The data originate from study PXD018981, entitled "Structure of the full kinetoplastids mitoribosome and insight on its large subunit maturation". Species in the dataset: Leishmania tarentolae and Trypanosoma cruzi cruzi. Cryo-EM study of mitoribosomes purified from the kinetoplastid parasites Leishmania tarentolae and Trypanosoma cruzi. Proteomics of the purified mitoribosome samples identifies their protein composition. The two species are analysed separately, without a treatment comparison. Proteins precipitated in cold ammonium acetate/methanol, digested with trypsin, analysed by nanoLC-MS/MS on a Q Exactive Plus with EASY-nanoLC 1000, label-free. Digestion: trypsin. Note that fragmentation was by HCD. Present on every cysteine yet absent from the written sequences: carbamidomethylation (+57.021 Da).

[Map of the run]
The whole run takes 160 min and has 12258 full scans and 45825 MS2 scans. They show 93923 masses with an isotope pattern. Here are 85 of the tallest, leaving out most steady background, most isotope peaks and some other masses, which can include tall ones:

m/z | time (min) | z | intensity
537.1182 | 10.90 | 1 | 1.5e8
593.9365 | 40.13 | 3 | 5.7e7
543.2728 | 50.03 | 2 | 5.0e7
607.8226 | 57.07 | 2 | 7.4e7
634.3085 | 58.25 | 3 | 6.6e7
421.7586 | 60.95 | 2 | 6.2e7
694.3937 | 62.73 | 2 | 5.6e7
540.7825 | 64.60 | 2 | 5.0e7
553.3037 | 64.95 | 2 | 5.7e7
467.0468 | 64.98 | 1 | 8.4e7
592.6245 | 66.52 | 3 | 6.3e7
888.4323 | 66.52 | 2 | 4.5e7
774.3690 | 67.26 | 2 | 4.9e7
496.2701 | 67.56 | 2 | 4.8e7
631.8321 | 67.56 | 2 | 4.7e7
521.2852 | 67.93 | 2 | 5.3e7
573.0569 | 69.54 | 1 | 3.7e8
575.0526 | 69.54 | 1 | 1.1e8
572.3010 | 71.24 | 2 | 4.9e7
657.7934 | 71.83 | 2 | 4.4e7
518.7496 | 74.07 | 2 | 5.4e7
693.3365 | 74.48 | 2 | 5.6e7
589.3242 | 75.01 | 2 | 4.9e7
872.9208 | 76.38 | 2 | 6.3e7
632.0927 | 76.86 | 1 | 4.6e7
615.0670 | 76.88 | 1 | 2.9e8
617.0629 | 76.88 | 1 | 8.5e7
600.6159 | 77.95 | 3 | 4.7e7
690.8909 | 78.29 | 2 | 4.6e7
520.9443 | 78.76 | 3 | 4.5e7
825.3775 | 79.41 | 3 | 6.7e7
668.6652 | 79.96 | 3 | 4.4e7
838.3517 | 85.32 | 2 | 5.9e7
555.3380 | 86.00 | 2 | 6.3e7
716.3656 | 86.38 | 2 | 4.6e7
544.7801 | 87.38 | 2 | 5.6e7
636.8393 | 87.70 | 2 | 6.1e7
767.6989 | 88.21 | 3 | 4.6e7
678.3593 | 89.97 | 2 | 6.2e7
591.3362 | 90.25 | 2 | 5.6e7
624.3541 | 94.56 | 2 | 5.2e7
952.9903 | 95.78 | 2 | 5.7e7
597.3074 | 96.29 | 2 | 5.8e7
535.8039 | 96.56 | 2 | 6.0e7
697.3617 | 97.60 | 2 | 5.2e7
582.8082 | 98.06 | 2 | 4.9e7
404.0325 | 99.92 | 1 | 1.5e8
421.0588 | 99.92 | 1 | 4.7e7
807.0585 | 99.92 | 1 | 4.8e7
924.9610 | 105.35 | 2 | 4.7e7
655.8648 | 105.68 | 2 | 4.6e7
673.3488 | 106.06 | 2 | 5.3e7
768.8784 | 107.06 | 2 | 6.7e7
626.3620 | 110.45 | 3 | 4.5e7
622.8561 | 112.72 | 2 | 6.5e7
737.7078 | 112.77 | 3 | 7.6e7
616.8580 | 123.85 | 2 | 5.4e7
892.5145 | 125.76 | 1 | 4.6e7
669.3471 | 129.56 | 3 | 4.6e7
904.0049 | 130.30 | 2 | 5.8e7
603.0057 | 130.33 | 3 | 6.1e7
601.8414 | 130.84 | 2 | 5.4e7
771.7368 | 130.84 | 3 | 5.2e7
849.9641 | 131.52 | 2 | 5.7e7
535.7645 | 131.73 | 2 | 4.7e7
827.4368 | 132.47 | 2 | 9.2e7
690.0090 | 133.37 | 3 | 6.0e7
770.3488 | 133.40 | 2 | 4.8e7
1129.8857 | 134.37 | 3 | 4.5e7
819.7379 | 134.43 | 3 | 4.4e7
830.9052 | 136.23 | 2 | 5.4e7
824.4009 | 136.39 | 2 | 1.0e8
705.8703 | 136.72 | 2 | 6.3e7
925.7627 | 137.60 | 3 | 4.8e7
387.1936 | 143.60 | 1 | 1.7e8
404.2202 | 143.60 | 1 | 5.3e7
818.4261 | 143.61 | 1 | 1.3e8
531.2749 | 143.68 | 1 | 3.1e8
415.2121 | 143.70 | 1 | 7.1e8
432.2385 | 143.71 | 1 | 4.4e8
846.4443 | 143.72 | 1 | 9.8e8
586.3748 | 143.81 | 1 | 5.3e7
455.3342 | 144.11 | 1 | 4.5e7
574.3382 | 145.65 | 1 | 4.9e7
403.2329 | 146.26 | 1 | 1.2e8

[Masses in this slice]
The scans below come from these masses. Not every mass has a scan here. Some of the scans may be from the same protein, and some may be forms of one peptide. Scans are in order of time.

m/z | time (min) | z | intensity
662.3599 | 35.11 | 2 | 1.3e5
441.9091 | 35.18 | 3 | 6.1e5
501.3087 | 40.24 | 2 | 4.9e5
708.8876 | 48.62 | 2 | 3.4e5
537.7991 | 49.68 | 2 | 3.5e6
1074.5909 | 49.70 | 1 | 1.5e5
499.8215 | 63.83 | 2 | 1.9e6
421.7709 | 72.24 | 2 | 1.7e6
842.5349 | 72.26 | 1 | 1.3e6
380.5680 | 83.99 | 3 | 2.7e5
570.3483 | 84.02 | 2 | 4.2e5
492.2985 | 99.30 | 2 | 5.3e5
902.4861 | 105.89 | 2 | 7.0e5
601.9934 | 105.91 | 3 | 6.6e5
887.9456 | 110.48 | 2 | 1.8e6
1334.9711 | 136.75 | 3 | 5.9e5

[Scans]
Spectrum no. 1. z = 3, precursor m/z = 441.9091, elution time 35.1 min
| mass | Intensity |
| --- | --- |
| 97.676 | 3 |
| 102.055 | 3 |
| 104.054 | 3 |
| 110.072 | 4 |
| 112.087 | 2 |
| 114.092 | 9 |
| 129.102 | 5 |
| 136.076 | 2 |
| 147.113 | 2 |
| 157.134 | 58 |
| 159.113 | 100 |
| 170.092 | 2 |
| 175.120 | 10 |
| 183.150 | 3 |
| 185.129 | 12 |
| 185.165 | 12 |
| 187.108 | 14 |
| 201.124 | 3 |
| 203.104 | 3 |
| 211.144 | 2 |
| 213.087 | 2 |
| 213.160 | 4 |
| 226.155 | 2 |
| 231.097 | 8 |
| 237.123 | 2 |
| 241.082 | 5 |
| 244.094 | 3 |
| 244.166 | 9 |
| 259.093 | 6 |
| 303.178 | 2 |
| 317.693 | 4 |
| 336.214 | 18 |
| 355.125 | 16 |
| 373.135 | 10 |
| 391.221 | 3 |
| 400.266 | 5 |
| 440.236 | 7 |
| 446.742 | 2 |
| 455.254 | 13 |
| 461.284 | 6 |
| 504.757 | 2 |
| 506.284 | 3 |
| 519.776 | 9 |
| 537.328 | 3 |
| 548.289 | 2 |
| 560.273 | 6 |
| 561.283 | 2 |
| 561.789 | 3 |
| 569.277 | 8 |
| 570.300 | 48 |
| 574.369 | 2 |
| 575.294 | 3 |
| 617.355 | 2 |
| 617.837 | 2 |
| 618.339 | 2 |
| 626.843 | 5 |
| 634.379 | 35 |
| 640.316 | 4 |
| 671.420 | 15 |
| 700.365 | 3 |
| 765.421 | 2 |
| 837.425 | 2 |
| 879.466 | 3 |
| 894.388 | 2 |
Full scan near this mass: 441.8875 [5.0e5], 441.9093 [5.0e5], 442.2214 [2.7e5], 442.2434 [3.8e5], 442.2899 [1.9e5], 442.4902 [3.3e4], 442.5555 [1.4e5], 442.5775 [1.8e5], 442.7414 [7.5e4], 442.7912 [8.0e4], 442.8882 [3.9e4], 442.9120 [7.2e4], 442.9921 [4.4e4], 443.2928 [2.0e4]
Annotation: y(1) at 175.12, y(2) at 303.18, y(3) at 440.24, y(4) at 569.28, y(5) at 640.32, y(7) 2+ at 455.25, y(8) 2+ at 519.78, y(9) 2+ at 570.30, y(10) 2+ at 626.84, b(2) at 185.13, y(7)-NH3 2+ at 446.74, y(9)-NH3 2+ at 561.79, y(10)-H2O 2+ at 617.84, a(2) at 157.13, imm E at 102.06, imm H at 110.07, imm R-NH3 at 112.09, y(10)-H2O 2+ isotope at 618.34
Peptide: ALTELRAEHQR (99%)
Another precursor seems to contribute: SVEENMPHRPK, 3+, precursor 441.89. Ions: y(1) at 147.11, b(2) at 187.11, y(2) at 244.17, y(3) at 400.27, y(4) at 537.33, y(5) at 634.38, y(6) at 765.42, y(7) at 879.47

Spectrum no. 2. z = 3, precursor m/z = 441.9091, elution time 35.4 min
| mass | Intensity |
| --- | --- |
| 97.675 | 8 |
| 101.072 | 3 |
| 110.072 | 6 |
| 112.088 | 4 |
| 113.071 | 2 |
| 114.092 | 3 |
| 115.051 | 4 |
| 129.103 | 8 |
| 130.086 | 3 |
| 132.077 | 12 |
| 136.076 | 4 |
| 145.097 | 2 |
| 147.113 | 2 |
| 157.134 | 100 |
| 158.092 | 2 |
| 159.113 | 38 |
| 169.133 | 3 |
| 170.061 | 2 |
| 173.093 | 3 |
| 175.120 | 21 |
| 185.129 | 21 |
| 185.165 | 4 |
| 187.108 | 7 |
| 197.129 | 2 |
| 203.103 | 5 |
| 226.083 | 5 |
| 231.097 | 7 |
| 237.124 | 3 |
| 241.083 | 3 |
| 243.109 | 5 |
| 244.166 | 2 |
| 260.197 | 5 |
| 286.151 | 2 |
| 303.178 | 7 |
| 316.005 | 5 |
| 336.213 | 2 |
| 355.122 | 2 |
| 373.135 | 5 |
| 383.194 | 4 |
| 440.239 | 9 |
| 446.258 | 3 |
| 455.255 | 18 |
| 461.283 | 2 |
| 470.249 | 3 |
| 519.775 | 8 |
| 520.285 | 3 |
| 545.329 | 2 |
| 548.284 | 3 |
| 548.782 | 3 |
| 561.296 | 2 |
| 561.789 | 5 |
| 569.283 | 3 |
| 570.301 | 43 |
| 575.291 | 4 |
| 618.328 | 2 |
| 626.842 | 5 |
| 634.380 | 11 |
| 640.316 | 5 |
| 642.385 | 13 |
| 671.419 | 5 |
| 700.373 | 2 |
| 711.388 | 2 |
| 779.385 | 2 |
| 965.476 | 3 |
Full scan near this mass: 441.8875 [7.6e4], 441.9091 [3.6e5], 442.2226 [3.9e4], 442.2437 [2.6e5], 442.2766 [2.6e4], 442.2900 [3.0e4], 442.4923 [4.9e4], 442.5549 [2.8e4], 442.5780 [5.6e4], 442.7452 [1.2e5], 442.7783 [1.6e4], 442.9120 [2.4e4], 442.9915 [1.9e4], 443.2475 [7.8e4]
Same precursor as scan 1 and at about the same time. Recurring here: scan 1's y(2), y(3), y(4), y(5), y(7) 2+, y(8) 2+, y(9) 2+ and y(10) 2+.
Annotation: y(1) at 175.12, y(2) at 303.18, y(3) at 440.24, y(4) at 569.28, y(5) at 640.32, y(7) 2+ at 455.26, y(8) 2+ at 519.78, y(9) 2+ at 570.30, y(10) 2+ at 626.84, b(2) at 185.13, y(1)-NH3 at 158.09, y(2)-NH3 at 286.15, y(6)-NH3 at 779.39, y(9)-H2O 2+ at 561.30, y(9)-NH3 2+ at 561.79, y(10)-NH3 2+ at 618.33, a(2) at 157.13, internal TE-CO at 203.10, internal TE at 231.10, imm Q at 101.07, imm H at 110.07, imm R-NH3 at 112.09
Peptide: ALTELRAEHQR (99%)

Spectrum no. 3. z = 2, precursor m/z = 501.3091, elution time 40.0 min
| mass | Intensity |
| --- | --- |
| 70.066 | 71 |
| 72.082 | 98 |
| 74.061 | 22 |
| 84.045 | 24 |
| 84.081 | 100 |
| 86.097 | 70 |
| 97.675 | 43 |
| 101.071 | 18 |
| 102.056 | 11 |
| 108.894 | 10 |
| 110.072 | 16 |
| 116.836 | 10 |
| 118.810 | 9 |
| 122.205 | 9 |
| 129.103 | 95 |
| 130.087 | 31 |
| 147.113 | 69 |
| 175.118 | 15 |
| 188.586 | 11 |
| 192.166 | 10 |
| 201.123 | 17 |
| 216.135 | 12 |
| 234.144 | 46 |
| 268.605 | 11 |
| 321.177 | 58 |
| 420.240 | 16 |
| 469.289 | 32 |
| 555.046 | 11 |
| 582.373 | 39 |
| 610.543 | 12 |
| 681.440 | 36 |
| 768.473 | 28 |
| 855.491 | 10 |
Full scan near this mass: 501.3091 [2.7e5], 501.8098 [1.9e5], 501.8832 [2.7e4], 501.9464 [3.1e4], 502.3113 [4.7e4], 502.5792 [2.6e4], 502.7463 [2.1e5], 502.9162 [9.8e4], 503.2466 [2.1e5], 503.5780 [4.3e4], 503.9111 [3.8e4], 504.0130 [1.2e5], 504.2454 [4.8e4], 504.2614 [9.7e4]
Annotation: y(1) at 147.11, y(2) at 234.14, y(3) at 321.18, y(4) at 420.24, b(4) at 469.29, b(5) at 582.37, b(6) at 681.44, b(7) at 768.47, y(1)-H2O at 129.10, y(1)-NH3 at 130.09, y(2)-H2O at 216.14, imm V at 72.08, imm Q-NH3 at 84.05, imm K-NH3 at 84.08, imm L/I at 86.10, imm Q at 101.07
Peptide: RALQLVSSK (99%)

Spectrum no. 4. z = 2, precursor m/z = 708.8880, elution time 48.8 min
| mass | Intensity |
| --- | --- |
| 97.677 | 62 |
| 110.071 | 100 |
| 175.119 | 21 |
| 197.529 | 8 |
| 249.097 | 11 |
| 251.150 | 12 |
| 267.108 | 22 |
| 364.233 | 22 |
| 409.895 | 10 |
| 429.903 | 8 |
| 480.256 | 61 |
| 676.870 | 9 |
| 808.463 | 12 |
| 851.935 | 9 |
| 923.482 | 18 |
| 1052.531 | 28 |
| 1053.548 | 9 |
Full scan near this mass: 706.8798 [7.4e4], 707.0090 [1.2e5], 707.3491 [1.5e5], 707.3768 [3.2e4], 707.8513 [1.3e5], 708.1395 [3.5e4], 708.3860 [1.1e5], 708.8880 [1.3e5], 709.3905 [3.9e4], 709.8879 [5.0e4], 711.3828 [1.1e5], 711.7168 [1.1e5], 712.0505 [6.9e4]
Annotation: no assignments
Peptide: unassigned

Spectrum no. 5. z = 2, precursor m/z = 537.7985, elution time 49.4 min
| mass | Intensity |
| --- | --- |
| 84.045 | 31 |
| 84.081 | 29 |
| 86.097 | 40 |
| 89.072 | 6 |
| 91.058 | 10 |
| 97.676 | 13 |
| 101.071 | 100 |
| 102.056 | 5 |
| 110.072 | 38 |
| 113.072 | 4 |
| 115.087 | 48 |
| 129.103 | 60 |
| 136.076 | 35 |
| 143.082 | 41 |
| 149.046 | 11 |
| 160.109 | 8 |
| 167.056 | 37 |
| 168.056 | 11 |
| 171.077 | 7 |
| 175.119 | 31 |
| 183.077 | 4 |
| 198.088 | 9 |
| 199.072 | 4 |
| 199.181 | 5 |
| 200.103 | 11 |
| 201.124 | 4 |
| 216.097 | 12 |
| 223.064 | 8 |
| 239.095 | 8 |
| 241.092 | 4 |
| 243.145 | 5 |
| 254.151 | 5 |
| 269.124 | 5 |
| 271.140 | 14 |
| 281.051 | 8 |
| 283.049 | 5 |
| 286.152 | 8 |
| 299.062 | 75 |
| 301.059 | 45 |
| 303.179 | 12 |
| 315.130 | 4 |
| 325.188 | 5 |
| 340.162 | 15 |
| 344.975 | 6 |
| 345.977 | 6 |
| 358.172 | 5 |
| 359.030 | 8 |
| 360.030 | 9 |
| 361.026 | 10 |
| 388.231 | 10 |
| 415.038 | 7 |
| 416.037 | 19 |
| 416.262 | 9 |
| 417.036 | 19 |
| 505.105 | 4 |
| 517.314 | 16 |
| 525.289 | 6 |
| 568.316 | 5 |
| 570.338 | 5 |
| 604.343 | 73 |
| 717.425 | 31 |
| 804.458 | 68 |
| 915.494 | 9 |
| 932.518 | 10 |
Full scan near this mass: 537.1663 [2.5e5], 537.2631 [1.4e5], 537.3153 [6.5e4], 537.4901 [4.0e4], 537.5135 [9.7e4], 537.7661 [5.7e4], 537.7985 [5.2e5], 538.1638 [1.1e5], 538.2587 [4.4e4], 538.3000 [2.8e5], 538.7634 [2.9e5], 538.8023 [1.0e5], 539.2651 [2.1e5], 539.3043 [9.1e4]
Annotation: y(1) at 175.12, y(2) at 303.18, y(3) at 416.26, y(4) at 517.31, y(5) at 604.34, y(6) at 717.43, y(7) at 804.46, y(8) at 932.52, b(2) at 143.08, b(3) at 271.14, b(4) at 358.17, y(2)-NH3 at 286.15, y(8)-NH3 at 915.49, b(4)-H2O at 340.16, a(2) at 115.09, a(3) at 243.15, imm Q-NH3 at 84.05, imm L/I at 86.10, imm Q at 101.07
Peptide: AAQSLSTLQR (99%)

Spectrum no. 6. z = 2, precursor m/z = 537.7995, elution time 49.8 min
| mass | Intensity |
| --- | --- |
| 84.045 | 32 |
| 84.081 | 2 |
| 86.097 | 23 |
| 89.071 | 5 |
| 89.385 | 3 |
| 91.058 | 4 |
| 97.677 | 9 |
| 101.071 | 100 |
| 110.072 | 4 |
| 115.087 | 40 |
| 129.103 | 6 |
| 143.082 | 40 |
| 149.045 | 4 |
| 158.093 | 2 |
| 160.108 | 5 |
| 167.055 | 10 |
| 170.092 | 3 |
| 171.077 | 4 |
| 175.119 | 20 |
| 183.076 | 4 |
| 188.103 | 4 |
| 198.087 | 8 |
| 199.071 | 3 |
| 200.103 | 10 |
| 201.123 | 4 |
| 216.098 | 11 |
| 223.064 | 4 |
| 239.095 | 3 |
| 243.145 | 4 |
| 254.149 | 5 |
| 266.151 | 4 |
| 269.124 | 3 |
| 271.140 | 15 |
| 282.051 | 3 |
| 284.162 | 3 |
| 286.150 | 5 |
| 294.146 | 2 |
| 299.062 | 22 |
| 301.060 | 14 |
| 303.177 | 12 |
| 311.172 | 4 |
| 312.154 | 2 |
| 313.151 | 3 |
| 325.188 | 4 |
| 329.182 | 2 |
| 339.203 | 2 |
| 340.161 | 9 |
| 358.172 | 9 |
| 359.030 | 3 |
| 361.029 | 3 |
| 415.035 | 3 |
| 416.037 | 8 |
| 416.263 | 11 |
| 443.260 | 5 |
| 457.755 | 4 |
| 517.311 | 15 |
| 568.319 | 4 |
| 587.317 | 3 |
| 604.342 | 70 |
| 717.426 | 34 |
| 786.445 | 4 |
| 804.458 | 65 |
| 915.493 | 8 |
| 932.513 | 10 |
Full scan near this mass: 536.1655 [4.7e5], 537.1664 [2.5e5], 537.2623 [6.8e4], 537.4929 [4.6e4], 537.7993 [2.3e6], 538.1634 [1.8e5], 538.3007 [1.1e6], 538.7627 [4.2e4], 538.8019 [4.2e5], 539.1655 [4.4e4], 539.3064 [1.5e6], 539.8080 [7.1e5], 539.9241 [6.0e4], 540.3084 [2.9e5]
The same precursor as scan 5 and at about the same time. Recurring here: scan 5's y(1), y(2), y(3), y(4), y(5), y(6), y(7) and y(8).
Annotation: y(1) at 175.12, y(2) at 303.18, y(3) at 416.26, y(4) at 517.31, y(5) at 604.34, y(6) at 717.43, y(7) at 804.46, y(8) at 932.51, b(2) at 143.08, b(3) at 271.14, b(4) at 358.17, y(1)-NH3 at 158.09, y(2)-NH3 at 286.15, y(5)-NH3 at 587.32, y(7)-H2O at 786.45, y(8)-NH3 at 915.49, y(8)-H2O 2+ at 457.76, b(4)-H2O at 340.16, a(2) at 115.09, a(3) at 243.15, internal QS-CO at 188.10, internal QS-H2O at 198.09, internal AQ at 200.10, internal SL at 201.12, internal QS at 216.10, internal QSL-H2O at 311.17, internal QSL at 329.18, imm Q-NH3 at 84.05, imm L/I at 86.10, imm Q at 101.07
Peptide: AAQSLSTLQR (99%)

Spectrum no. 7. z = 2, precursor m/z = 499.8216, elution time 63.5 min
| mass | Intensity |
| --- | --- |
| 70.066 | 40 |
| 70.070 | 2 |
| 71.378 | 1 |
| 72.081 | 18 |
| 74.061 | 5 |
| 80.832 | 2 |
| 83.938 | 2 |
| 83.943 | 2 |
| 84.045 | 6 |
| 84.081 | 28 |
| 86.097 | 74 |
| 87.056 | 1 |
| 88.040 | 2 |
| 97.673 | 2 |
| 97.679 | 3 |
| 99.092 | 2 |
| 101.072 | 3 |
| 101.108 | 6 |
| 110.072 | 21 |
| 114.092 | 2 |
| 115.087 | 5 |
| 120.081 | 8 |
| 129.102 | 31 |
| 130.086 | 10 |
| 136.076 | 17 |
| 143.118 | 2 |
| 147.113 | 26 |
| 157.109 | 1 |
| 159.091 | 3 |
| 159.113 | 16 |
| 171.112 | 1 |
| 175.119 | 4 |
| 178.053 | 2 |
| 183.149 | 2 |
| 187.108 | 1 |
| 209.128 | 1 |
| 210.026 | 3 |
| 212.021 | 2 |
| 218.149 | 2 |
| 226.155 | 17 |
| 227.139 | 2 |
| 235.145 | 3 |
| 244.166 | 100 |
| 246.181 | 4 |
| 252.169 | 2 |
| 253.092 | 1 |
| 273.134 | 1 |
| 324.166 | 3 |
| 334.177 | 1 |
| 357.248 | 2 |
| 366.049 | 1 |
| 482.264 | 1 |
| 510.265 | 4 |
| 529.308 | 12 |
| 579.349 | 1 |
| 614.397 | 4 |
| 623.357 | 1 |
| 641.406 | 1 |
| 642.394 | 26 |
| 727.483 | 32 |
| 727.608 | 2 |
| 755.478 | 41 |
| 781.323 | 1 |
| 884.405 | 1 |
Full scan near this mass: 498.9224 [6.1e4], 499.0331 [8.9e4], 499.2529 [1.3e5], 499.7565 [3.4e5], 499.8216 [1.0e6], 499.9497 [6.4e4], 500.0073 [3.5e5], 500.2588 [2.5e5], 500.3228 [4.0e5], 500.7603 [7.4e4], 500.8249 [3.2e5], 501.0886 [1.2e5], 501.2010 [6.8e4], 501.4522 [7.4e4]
Annotation: y(1) at 147.11, y(2) at 244.17, y(3) at 357.25, b(5) at 529.31, b(6) at 642.39, b(7) at 755.48, y(1)-H2O at 129.10, y(1)-NH3 at 130.09, y(2)-H2O at 226.16, y(2)-NH3 at 227.14, a(6) at 614.40, a(7) at 727.48, imm P at 70.07, imm T at 74.06, imm K-NH3 at 84.08, imm L/I at 86.10, imm K at 101.11
Peptide: RLSTALIPK (99%)

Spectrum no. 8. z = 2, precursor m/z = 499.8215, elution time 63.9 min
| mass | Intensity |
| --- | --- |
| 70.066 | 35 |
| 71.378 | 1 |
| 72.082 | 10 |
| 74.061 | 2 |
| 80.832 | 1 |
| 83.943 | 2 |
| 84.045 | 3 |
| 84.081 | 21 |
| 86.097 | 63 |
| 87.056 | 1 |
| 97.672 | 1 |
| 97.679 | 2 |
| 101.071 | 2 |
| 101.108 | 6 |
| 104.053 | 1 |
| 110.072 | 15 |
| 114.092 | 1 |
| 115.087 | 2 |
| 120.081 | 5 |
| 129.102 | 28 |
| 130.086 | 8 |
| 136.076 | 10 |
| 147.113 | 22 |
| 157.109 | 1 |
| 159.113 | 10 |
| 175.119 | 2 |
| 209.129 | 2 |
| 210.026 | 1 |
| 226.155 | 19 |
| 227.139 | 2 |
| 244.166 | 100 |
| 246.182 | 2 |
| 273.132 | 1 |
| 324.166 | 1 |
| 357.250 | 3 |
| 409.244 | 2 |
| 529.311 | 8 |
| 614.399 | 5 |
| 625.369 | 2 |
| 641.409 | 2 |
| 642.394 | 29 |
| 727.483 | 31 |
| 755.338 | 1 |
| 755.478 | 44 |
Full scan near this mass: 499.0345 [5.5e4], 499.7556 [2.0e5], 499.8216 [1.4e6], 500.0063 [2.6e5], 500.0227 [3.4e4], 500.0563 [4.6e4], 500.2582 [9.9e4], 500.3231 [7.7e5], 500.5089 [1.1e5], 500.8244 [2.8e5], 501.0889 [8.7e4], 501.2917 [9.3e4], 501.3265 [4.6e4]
The same precursor as scan 7 and at about the same time. The peaks in common include that scan's b(5), b(6), b(7), y(1), y(2) and y(3).
Annotation: y(1) at 147.11, y(2) at 244.17, y(3) at 357.25, b(5) at 529.31, b(6) at 642.39, b(7) at 755.48, y(1)-H2O at 129.10, y(1)-NH3 at 130.09, y(2)-H2O at 226.16, y(2)-NH3 at 227.14, b(6)-NH3 at 625.37, a(6) at 614.40, a(7) at 727.48, imm P at 70.07, imm T at 74.06, imm K-NH3 at 84.08, imm L/I at 86.10, imm K at 101.11
Peptide: RLSTALIPK (99%)

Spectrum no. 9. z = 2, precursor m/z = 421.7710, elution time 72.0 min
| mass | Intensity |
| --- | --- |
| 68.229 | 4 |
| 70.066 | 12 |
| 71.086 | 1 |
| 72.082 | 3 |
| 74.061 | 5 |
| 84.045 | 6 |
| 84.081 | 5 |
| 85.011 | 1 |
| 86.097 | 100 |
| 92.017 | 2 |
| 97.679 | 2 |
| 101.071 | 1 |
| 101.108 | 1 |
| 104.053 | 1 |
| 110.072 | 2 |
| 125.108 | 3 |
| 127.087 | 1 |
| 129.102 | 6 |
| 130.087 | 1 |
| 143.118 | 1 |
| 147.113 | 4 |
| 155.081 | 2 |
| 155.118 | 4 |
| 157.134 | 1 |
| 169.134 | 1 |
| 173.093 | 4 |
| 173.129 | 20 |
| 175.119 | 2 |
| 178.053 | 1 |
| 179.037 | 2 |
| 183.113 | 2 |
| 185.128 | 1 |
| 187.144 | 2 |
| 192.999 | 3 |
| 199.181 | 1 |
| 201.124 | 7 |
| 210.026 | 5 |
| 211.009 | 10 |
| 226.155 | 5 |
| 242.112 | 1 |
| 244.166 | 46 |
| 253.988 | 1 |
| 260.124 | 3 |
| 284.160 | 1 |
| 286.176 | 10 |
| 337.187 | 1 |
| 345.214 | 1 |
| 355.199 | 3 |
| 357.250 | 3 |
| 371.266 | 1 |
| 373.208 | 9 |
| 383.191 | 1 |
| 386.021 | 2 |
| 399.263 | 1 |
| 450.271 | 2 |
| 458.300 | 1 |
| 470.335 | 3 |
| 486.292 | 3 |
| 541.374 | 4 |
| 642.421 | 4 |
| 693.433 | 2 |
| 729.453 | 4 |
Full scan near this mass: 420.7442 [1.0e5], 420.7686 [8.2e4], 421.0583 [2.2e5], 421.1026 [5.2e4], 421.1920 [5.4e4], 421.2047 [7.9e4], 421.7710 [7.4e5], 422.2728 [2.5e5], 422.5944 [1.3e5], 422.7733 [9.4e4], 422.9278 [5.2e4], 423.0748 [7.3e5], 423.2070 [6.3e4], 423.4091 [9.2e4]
Compared with scan 8, the neutral mass is about 156.10 Da lighter. The peaks in common include scan 8's y(1), y(2) and y(3). Shifted by that mass: scan 8's b(5) to 373.21 (b(4) here), b(6) to 486.29 (b(5) here).
Annotation: y(1) at 147.11, y(2) at 244.17, y(3) at 357.25, y(4) at 470.34, y(5) at 541.37, y(6) at 642.42, y(7) at 729.45, b(2) at 201.12, b(4) at 373.21, b(5) at 486.29, y(1)-H2O at 129.10, y(1)-NH3 at 130.09, y(2)-H2O at 226.16, b(2)-H2O at 183.11, b(3)-H2O at 284.16, b(4)-H2O at 355.20, a(2) at 173.13, a(4) at 345.21, a(5) at 458.30, internal TA-H2O at 155.08, internal AL-CO at 157.13, internal TA at 173.09, internal AL at 185.13, internal STA-H2O at 242.11, internal STA at 260.12, internal TAL at 286.18, internal TALI at 399.26, imm P at 70.07, imm T at 74.06, imm K-NH3 at 84.08, imm L/I at 86.10, imm K at 101.11
Peptide: LSTALIPK (99%)

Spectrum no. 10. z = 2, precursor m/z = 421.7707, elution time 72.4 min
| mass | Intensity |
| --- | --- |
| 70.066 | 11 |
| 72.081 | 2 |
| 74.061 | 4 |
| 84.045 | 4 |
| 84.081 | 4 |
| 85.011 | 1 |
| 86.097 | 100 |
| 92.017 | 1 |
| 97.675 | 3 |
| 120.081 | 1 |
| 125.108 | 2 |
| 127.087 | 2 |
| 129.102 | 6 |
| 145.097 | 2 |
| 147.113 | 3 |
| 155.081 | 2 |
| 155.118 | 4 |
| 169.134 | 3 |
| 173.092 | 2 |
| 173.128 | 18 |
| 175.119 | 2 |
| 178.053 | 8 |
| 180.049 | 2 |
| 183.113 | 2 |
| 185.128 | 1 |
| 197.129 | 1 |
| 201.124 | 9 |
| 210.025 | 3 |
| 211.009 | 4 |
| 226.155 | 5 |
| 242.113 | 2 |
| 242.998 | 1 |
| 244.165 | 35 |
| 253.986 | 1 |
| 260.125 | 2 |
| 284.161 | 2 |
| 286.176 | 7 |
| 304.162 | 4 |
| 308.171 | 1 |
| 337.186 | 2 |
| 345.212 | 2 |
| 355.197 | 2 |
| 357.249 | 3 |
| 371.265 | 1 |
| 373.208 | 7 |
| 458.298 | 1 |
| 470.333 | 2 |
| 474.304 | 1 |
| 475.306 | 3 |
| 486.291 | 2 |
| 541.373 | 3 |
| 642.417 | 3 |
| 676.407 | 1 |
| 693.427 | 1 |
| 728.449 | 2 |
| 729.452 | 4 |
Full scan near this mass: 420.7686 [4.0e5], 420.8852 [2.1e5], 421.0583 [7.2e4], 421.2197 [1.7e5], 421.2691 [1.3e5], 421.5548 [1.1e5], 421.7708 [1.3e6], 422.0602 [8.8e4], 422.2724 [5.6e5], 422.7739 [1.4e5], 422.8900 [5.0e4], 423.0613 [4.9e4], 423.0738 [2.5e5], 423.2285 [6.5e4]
Same precursor as scan 9 and at about the same time. Shared peaks include that scan's b(5), y(1), y(2), y(3), y(4), y(5), y(6) and y(7).
Annotation: y(1) at 147.11, y(2) at 244.17, y(3) at 357.25, y(4) at 470.33, y(5) at 541.37, y(6) at 642.42, y(7) at 729.45, b(2) at 201.12, b(4) at 373.21, b(5) at 486.29, y(1)-H2O at 129.10, y(2)-H2O at 226.16, b(2)-H2O at 183.11, b(3)-H2O at 284.16, b(4)-H2O at 355.20, a(2) at 173.13, a(4) at 345.21, a(5) at 458.30, internal TA-CO at 145.10, internal TA-H2O at 155.08, internal TA at 173.09, internal AL at 185.13, internal STA-H2O at 242.11, internal STA at 260.13, internal TAL at 286.18, imm P at 70.07, imm T at 74.06, imm K-NH3 at 84.08, imm L/I at 86.10
Peptide: LSTALIPK (99%)

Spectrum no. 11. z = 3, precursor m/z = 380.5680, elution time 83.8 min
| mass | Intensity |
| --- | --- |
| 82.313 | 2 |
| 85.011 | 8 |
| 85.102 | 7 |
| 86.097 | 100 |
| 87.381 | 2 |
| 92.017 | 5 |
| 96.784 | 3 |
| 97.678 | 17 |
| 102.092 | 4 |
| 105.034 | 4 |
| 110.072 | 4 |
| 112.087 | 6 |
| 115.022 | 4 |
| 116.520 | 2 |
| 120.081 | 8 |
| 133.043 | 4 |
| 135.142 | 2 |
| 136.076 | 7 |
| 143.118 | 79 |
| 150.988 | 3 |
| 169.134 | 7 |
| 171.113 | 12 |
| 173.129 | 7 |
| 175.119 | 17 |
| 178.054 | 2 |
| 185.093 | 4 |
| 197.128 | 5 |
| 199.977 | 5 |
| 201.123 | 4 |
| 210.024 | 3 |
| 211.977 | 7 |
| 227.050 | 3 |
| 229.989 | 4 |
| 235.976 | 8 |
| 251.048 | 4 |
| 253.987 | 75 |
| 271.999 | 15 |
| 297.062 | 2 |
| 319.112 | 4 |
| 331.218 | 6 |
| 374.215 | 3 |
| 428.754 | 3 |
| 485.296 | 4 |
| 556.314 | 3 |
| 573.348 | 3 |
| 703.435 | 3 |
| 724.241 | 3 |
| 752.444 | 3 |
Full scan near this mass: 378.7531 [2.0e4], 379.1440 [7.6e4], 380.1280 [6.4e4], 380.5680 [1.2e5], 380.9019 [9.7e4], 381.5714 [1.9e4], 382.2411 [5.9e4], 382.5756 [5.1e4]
Annotation: y(1) at 175.12, y(2) at 331.22, y(4) at 573.35, y(7) 2+ at 428.75, y(8) 2+ at 485.30, b(2) at 171.11, y(6)-NH3 at 752.44, a(2) at 143.12, internal PV-CO at 169.13, internal LS-CO at 173.13, internal SP at 185.09, internal PV at 197.13, internal LS at 201.12, imm L/I at 86.10, imm R-NH3 at 112.09
Peptide: GLLSPVLERR (99%)

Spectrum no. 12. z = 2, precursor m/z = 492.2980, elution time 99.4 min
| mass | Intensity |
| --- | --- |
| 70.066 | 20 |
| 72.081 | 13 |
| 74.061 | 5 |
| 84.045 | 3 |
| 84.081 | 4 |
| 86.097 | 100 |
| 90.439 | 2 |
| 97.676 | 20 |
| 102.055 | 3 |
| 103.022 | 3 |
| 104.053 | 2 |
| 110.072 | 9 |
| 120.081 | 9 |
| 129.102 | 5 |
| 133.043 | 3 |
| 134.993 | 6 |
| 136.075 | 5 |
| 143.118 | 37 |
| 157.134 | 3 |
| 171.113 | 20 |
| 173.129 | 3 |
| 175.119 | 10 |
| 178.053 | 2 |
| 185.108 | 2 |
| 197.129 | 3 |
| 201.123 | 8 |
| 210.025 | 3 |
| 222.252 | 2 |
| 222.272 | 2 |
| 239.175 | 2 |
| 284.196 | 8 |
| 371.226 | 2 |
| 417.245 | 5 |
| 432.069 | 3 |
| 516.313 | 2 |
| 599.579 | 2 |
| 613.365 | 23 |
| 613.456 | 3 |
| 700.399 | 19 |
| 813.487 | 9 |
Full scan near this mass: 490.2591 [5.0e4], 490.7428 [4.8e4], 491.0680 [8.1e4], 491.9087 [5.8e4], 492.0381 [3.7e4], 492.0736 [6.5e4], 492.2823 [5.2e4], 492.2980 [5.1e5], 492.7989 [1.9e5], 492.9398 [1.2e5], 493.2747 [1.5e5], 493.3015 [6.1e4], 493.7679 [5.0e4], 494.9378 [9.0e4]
Against scan 11, this peptide measures about 156.10 Da lighter. Shared peaks include scan 11's b(2) and y(1). Moved by the same mass: scan 11's y(4) to 417.25 (y(3) here).
Annotation: y(1) at 175.12, y(3) at 417.25, y(4) at 516.31, y(5) at 613.37, y(6) at 700.40, y(7) at 813.49, b(2) at 171.11, b(3) at 284.20, b(4) at 371.23, a(2) at 143.12, internal LS-CO at 173.13, internal PV at 197.13, internal LS at 201.12, imm P at 70.07, imm V at 72.08, imm E-H2O at 84.05, imm L/I at 86.10, imm E at 102.06
Peptide: GLLSPVLER (99%)

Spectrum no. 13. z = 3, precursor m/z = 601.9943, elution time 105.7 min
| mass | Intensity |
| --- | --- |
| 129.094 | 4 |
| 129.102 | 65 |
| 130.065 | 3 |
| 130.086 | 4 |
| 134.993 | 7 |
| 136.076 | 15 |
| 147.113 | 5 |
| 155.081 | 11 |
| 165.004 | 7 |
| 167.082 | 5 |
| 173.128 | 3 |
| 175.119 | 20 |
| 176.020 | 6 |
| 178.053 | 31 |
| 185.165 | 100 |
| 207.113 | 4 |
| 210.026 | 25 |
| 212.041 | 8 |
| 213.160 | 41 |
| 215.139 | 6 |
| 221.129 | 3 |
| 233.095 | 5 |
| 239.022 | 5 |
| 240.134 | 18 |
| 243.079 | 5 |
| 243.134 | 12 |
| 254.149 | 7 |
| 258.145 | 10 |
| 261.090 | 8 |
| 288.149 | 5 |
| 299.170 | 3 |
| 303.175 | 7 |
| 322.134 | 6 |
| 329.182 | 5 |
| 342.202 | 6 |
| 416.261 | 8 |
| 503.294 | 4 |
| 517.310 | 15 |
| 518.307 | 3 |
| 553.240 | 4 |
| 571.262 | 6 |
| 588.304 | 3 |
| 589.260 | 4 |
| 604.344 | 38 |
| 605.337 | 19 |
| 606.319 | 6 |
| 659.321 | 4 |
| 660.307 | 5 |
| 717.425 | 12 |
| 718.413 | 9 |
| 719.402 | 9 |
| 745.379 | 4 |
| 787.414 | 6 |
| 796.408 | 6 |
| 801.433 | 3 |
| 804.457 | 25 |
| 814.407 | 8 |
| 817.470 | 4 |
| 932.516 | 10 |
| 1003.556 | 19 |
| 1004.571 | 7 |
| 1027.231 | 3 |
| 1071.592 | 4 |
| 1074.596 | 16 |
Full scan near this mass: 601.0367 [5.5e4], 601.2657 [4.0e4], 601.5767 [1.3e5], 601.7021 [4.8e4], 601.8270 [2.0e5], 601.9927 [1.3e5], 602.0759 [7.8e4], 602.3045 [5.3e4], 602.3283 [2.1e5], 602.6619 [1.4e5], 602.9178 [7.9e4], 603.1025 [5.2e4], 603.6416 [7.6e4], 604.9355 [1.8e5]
Relative to scan 6, this peptide measures about 729.38 Da heavier. Recurring here: that scan's y(1), y(2), y(3), y(4), y(5), y(6), y(7) and y(8).
Annotation: y(1) at 175.12, y(2) at 303.18, y(3) at 416.26, y(4) at 517.31, y(5) at 604.34, y(6) at 717.43, y(7) at 804.46, y(8) at 932.52, y(9) at 1003.56, y(10) at 1074.60, y(14) 2+ at 796.41, b(2) at 213.16, b(3) at 342.20, a(2) at 185.17, internal TL at 215.14, internal EM-CO at 233.10, internal EK-H2O at 240.13, internal EM-H2O at 243.08, internal LE at 243.13, internal EK at 258.15, internal EM at 261.09, internal EKA at 329.18
Peptide: VLEMEKAAQSLSTLQR (99%)

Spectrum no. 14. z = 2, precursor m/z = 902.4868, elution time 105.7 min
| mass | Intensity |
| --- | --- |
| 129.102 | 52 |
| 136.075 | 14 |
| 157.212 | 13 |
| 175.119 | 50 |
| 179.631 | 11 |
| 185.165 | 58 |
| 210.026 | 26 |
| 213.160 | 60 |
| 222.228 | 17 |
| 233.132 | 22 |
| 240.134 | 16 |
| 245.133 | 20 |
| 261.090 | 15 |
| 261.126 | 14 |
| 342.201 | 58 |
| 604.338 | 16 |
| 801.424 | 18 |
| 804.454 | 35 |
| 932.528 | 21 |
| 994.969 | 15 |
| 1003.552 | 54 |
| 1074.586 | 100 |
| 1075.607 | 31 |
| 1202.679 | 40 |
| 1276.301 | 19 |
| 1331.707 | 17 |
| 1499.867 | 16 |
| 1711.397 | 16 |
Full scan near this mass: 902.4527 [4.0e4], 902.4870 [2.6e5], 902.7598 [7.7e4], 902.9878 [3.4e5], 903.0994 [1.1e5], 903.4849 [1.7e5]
Same neutral mass as scan 13, in a different charge state and at about the same time. The peaks in common include that scan's b(2), b(3), y(1), y(5), y(7), y(9) and y(10).
Annotation: y(1) at 175.12, y(5) at 604.34, y(7) at 804.45, y(9) at 1003.55, y(10) at 1074.59, y(11) at 1202.68, y(12) at 1331.71, b(2) at 213.16, b(3) at 342.20, b(7) at 801.42, a(2) at 185.17, internal EM at 261.09
Peptide: VLEMEKAAQSLSTLQR (99%)

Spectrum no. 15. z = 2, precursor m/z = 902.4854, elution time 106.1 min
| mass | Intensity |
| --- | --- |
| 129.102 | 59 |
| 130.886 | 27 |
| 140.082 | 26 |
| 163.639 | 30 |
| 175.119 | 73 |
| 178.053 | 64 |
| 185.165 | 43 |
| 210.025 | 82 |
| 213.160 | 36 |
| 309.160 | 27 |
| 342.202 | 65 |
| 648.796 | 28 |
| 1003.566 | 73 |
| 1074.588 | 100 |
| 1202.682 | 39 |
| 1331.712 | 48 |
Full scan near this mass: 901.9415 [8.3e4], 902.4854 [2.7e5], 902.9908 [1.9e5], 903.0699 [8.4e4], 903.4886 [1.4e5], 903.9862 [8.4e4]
The same precursor as scan 14 and at about the same time. The peaks in common include that scan's b(2), b(3), y(1), y(10) and y(11).
Annotation: y(1) at 175.12, y(10) at 1074.59, y(11) at 1202.68, b(2) at 213.16, b(3) at 342.20, a(2) at 185.17
Peptide: VLEMEKAAQSLSTLQR (90%)

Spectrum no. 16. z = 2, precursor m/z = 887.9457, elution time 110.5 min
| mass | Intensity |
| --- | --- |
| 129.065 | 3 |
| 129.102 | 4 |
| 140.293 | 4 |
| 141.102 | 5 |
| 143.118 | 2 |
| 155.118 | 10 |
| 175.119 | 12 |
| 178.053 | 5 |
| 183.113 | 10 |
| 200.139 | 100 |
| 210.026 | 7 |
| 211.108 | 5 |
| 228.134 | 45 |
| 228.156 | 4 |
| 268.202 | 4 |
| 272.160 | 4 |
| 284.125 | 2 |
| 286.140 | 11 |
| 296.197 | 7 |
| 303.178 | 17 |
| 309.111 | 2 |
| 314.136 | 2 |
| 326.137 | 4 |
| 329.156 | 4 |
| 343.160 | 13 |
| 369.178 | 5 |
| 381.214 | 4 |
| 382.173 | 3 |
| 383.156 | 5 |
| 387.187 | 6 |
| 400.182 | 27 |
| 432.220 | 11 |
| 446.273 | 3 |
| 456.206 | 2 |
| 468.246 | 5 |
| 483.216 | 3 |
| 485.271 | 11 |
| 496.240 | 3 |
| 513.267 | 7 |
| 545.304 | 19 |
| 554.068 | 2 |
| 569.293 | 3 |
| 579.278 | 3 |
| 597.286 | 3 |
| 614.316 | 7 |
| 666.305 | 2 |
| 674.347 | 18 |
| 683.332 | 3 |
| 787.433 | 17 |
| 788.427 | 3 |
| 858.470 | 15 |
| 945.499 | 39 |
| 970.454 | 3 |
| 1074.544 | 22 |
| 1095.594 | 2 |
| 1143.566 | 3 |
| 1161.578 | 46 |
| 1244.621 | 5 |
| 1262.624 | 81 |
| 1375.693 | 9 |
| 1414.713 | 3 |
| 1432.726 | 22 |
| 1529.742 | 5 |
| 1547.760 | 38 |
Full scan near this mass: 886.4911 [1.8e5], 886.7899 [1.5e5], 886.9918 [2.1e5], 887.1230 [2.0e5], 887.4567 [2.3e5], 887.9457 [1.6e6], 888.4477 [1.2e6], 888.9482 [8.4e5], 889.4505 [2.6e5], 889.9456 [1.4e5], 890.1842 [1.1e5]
Annotation: y(1) at 175.12, y(2) at 303.18, y(3) at 432.22, y(4) at 545.30, y(5) at 674.35, y(6) at 787.43, y(7) at 858.47, y(8) at 945.50, y(9) at 1074.54, y(10) at 1161.58, y(11) at 1262.62, y(13) at 1432.73, y(14) at 1547.76, b(2) at 228.13, b(3) at 343.16, b(4) at 400.18, b(5) at 513.27, b(6) at 614.32, y(10)-H2O at 1143.57, y(11)-H2O at 1244.62, y(13)-H2O at 1414.71, y(14)-H2O at 1529.74, b(2)-NH3 at 211.11, b(3)-NH3 at 326.14, b(4)-H2O at 382.17, b(4)-NH3 at 383.16, b(5)-NH3 at 496.24, b(6)-NH3 at 597.29, b(7)-H2O at 683.33, b(10)-H2O at 970.45, a(2) at 200.14, a(5) at 485.27, internal GLT at 272.16, internal IDG at 286.14, internal DGLT at 387.19
Peptide: NIDGLTSESALELEQR (99%)

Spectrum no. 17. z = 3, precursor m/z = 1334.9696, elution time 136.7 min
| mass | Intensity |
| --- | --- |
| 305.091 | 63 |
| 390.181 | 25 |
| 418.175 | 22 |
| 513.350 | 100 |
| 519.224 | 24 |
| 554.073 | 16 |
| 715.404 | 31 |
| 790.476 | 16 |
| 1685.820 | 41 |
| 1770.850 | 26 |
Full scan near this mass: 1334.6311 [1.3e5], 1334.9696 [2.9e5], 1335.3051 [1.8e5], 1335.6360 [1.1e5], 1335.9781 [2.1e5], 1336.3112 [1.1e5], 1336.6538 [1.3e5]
Annotation: y(4) at 513.35, y(6) at 715.40, b(3) at 305.09, b(4) at 418.18, b(5) at 519.22, a(4) at 390.18
Peptide: CSGLTNPLGSTESWTAAQADALAQEEANWQVSDPLRK at M+1 (40%) / CSGLTNPLGSTESWTAAQADALAQEEAN(+0.98)WQVSDPLRK (10%)

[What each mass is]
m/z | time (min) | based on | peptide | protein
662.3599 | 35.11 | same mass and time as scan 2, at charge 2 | ALTELRAEHQR | Mitochondrial RNA binding complex 1 subunit (A0A640KEJ1)
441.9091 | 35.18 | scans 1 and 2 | ALTELRAEHQR | Mitochondrial RNA binding complex 1 subunit (A0A640KEJ1)
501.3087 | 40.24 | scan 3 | RALQLVSSK | Mitochondrial RNA binding complex 1 subunit (A0A640KEJ1)
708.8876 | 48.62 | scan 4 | unknown | -
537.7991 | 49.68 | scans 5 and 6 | AAQSLSTLQR | Mitochondrial RNA binding complex 1 subunit (A0A640KEJ1)
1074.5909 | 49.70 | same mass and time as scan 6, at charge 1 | AAQSLSTLQR | Mitochondrial RNA binding complex 1 subunit (A0A640KEJ1)
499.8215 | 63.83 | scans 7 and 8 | RLSTALIPK | Mitochondrial RNA binding complex 1 subunit (A0A640KEJ1)
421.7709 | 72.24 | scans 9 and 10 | LSTALIPK | Mitochondrial RNA binding complex 1 subunit (A0A640KEJ1)
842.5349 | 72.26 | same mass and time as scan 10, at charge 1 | LSTALIPK | Mitochondrial RNA binding complex 1 subunit (A0A640KEJ1)
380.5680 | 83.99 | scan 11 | GLLSPVLERR | Uncharacterized protein (A0A640K8H0)
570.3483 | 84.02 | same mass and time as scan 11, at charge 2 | GLLSPVLERR | Uncharacterized protein (A0A640K8H0)
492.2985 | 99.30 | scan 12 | GLLSPVLER | Uncharacterized protein (A0A640K8H0)
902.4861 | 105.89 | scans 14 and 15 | VLEMEKAAQSLSTLQR | Mitochondrial RNA binding complex 1 subunit (A0A640KEJ1)
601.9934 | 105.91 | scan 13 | VLEMEKAAQSLSTLQR | Mitochondrial RNA binding complex 1 subunit (A0A640KEJ1)
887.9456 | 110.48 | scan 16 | NIDGLTSESALELEQR | Mitochondrial RNA binding complex 1 subunit (A0A640KEJ1)
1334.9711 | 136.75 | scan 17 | CSGLTNPLGSTESWTAAQADALAQEEANWQVSDPLRK at M+1 (only a guess) | Uncharacterized protein (A0A640K8H0), if the peptide is right

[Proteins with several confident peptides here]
- Scans 1, 2, 3, 5, 6, 7, 8, 9, 10, 13, 14, 15 and 16: 7 peptides of Mitochondrial RNA binding complex 1 subunit (LtaPh_1615700, A0A640KEJ1). These scans cover residues 391-406, 477-485, 529-544 and 547-566 of its 571 residues.
- Scans 11 and 12: 2 peptides of Uncharacterized protein (LtaPh_0308900, A0A640K8H0). These scans cover residues 4-13 of its 321 residues. Scan 17 may belong here too.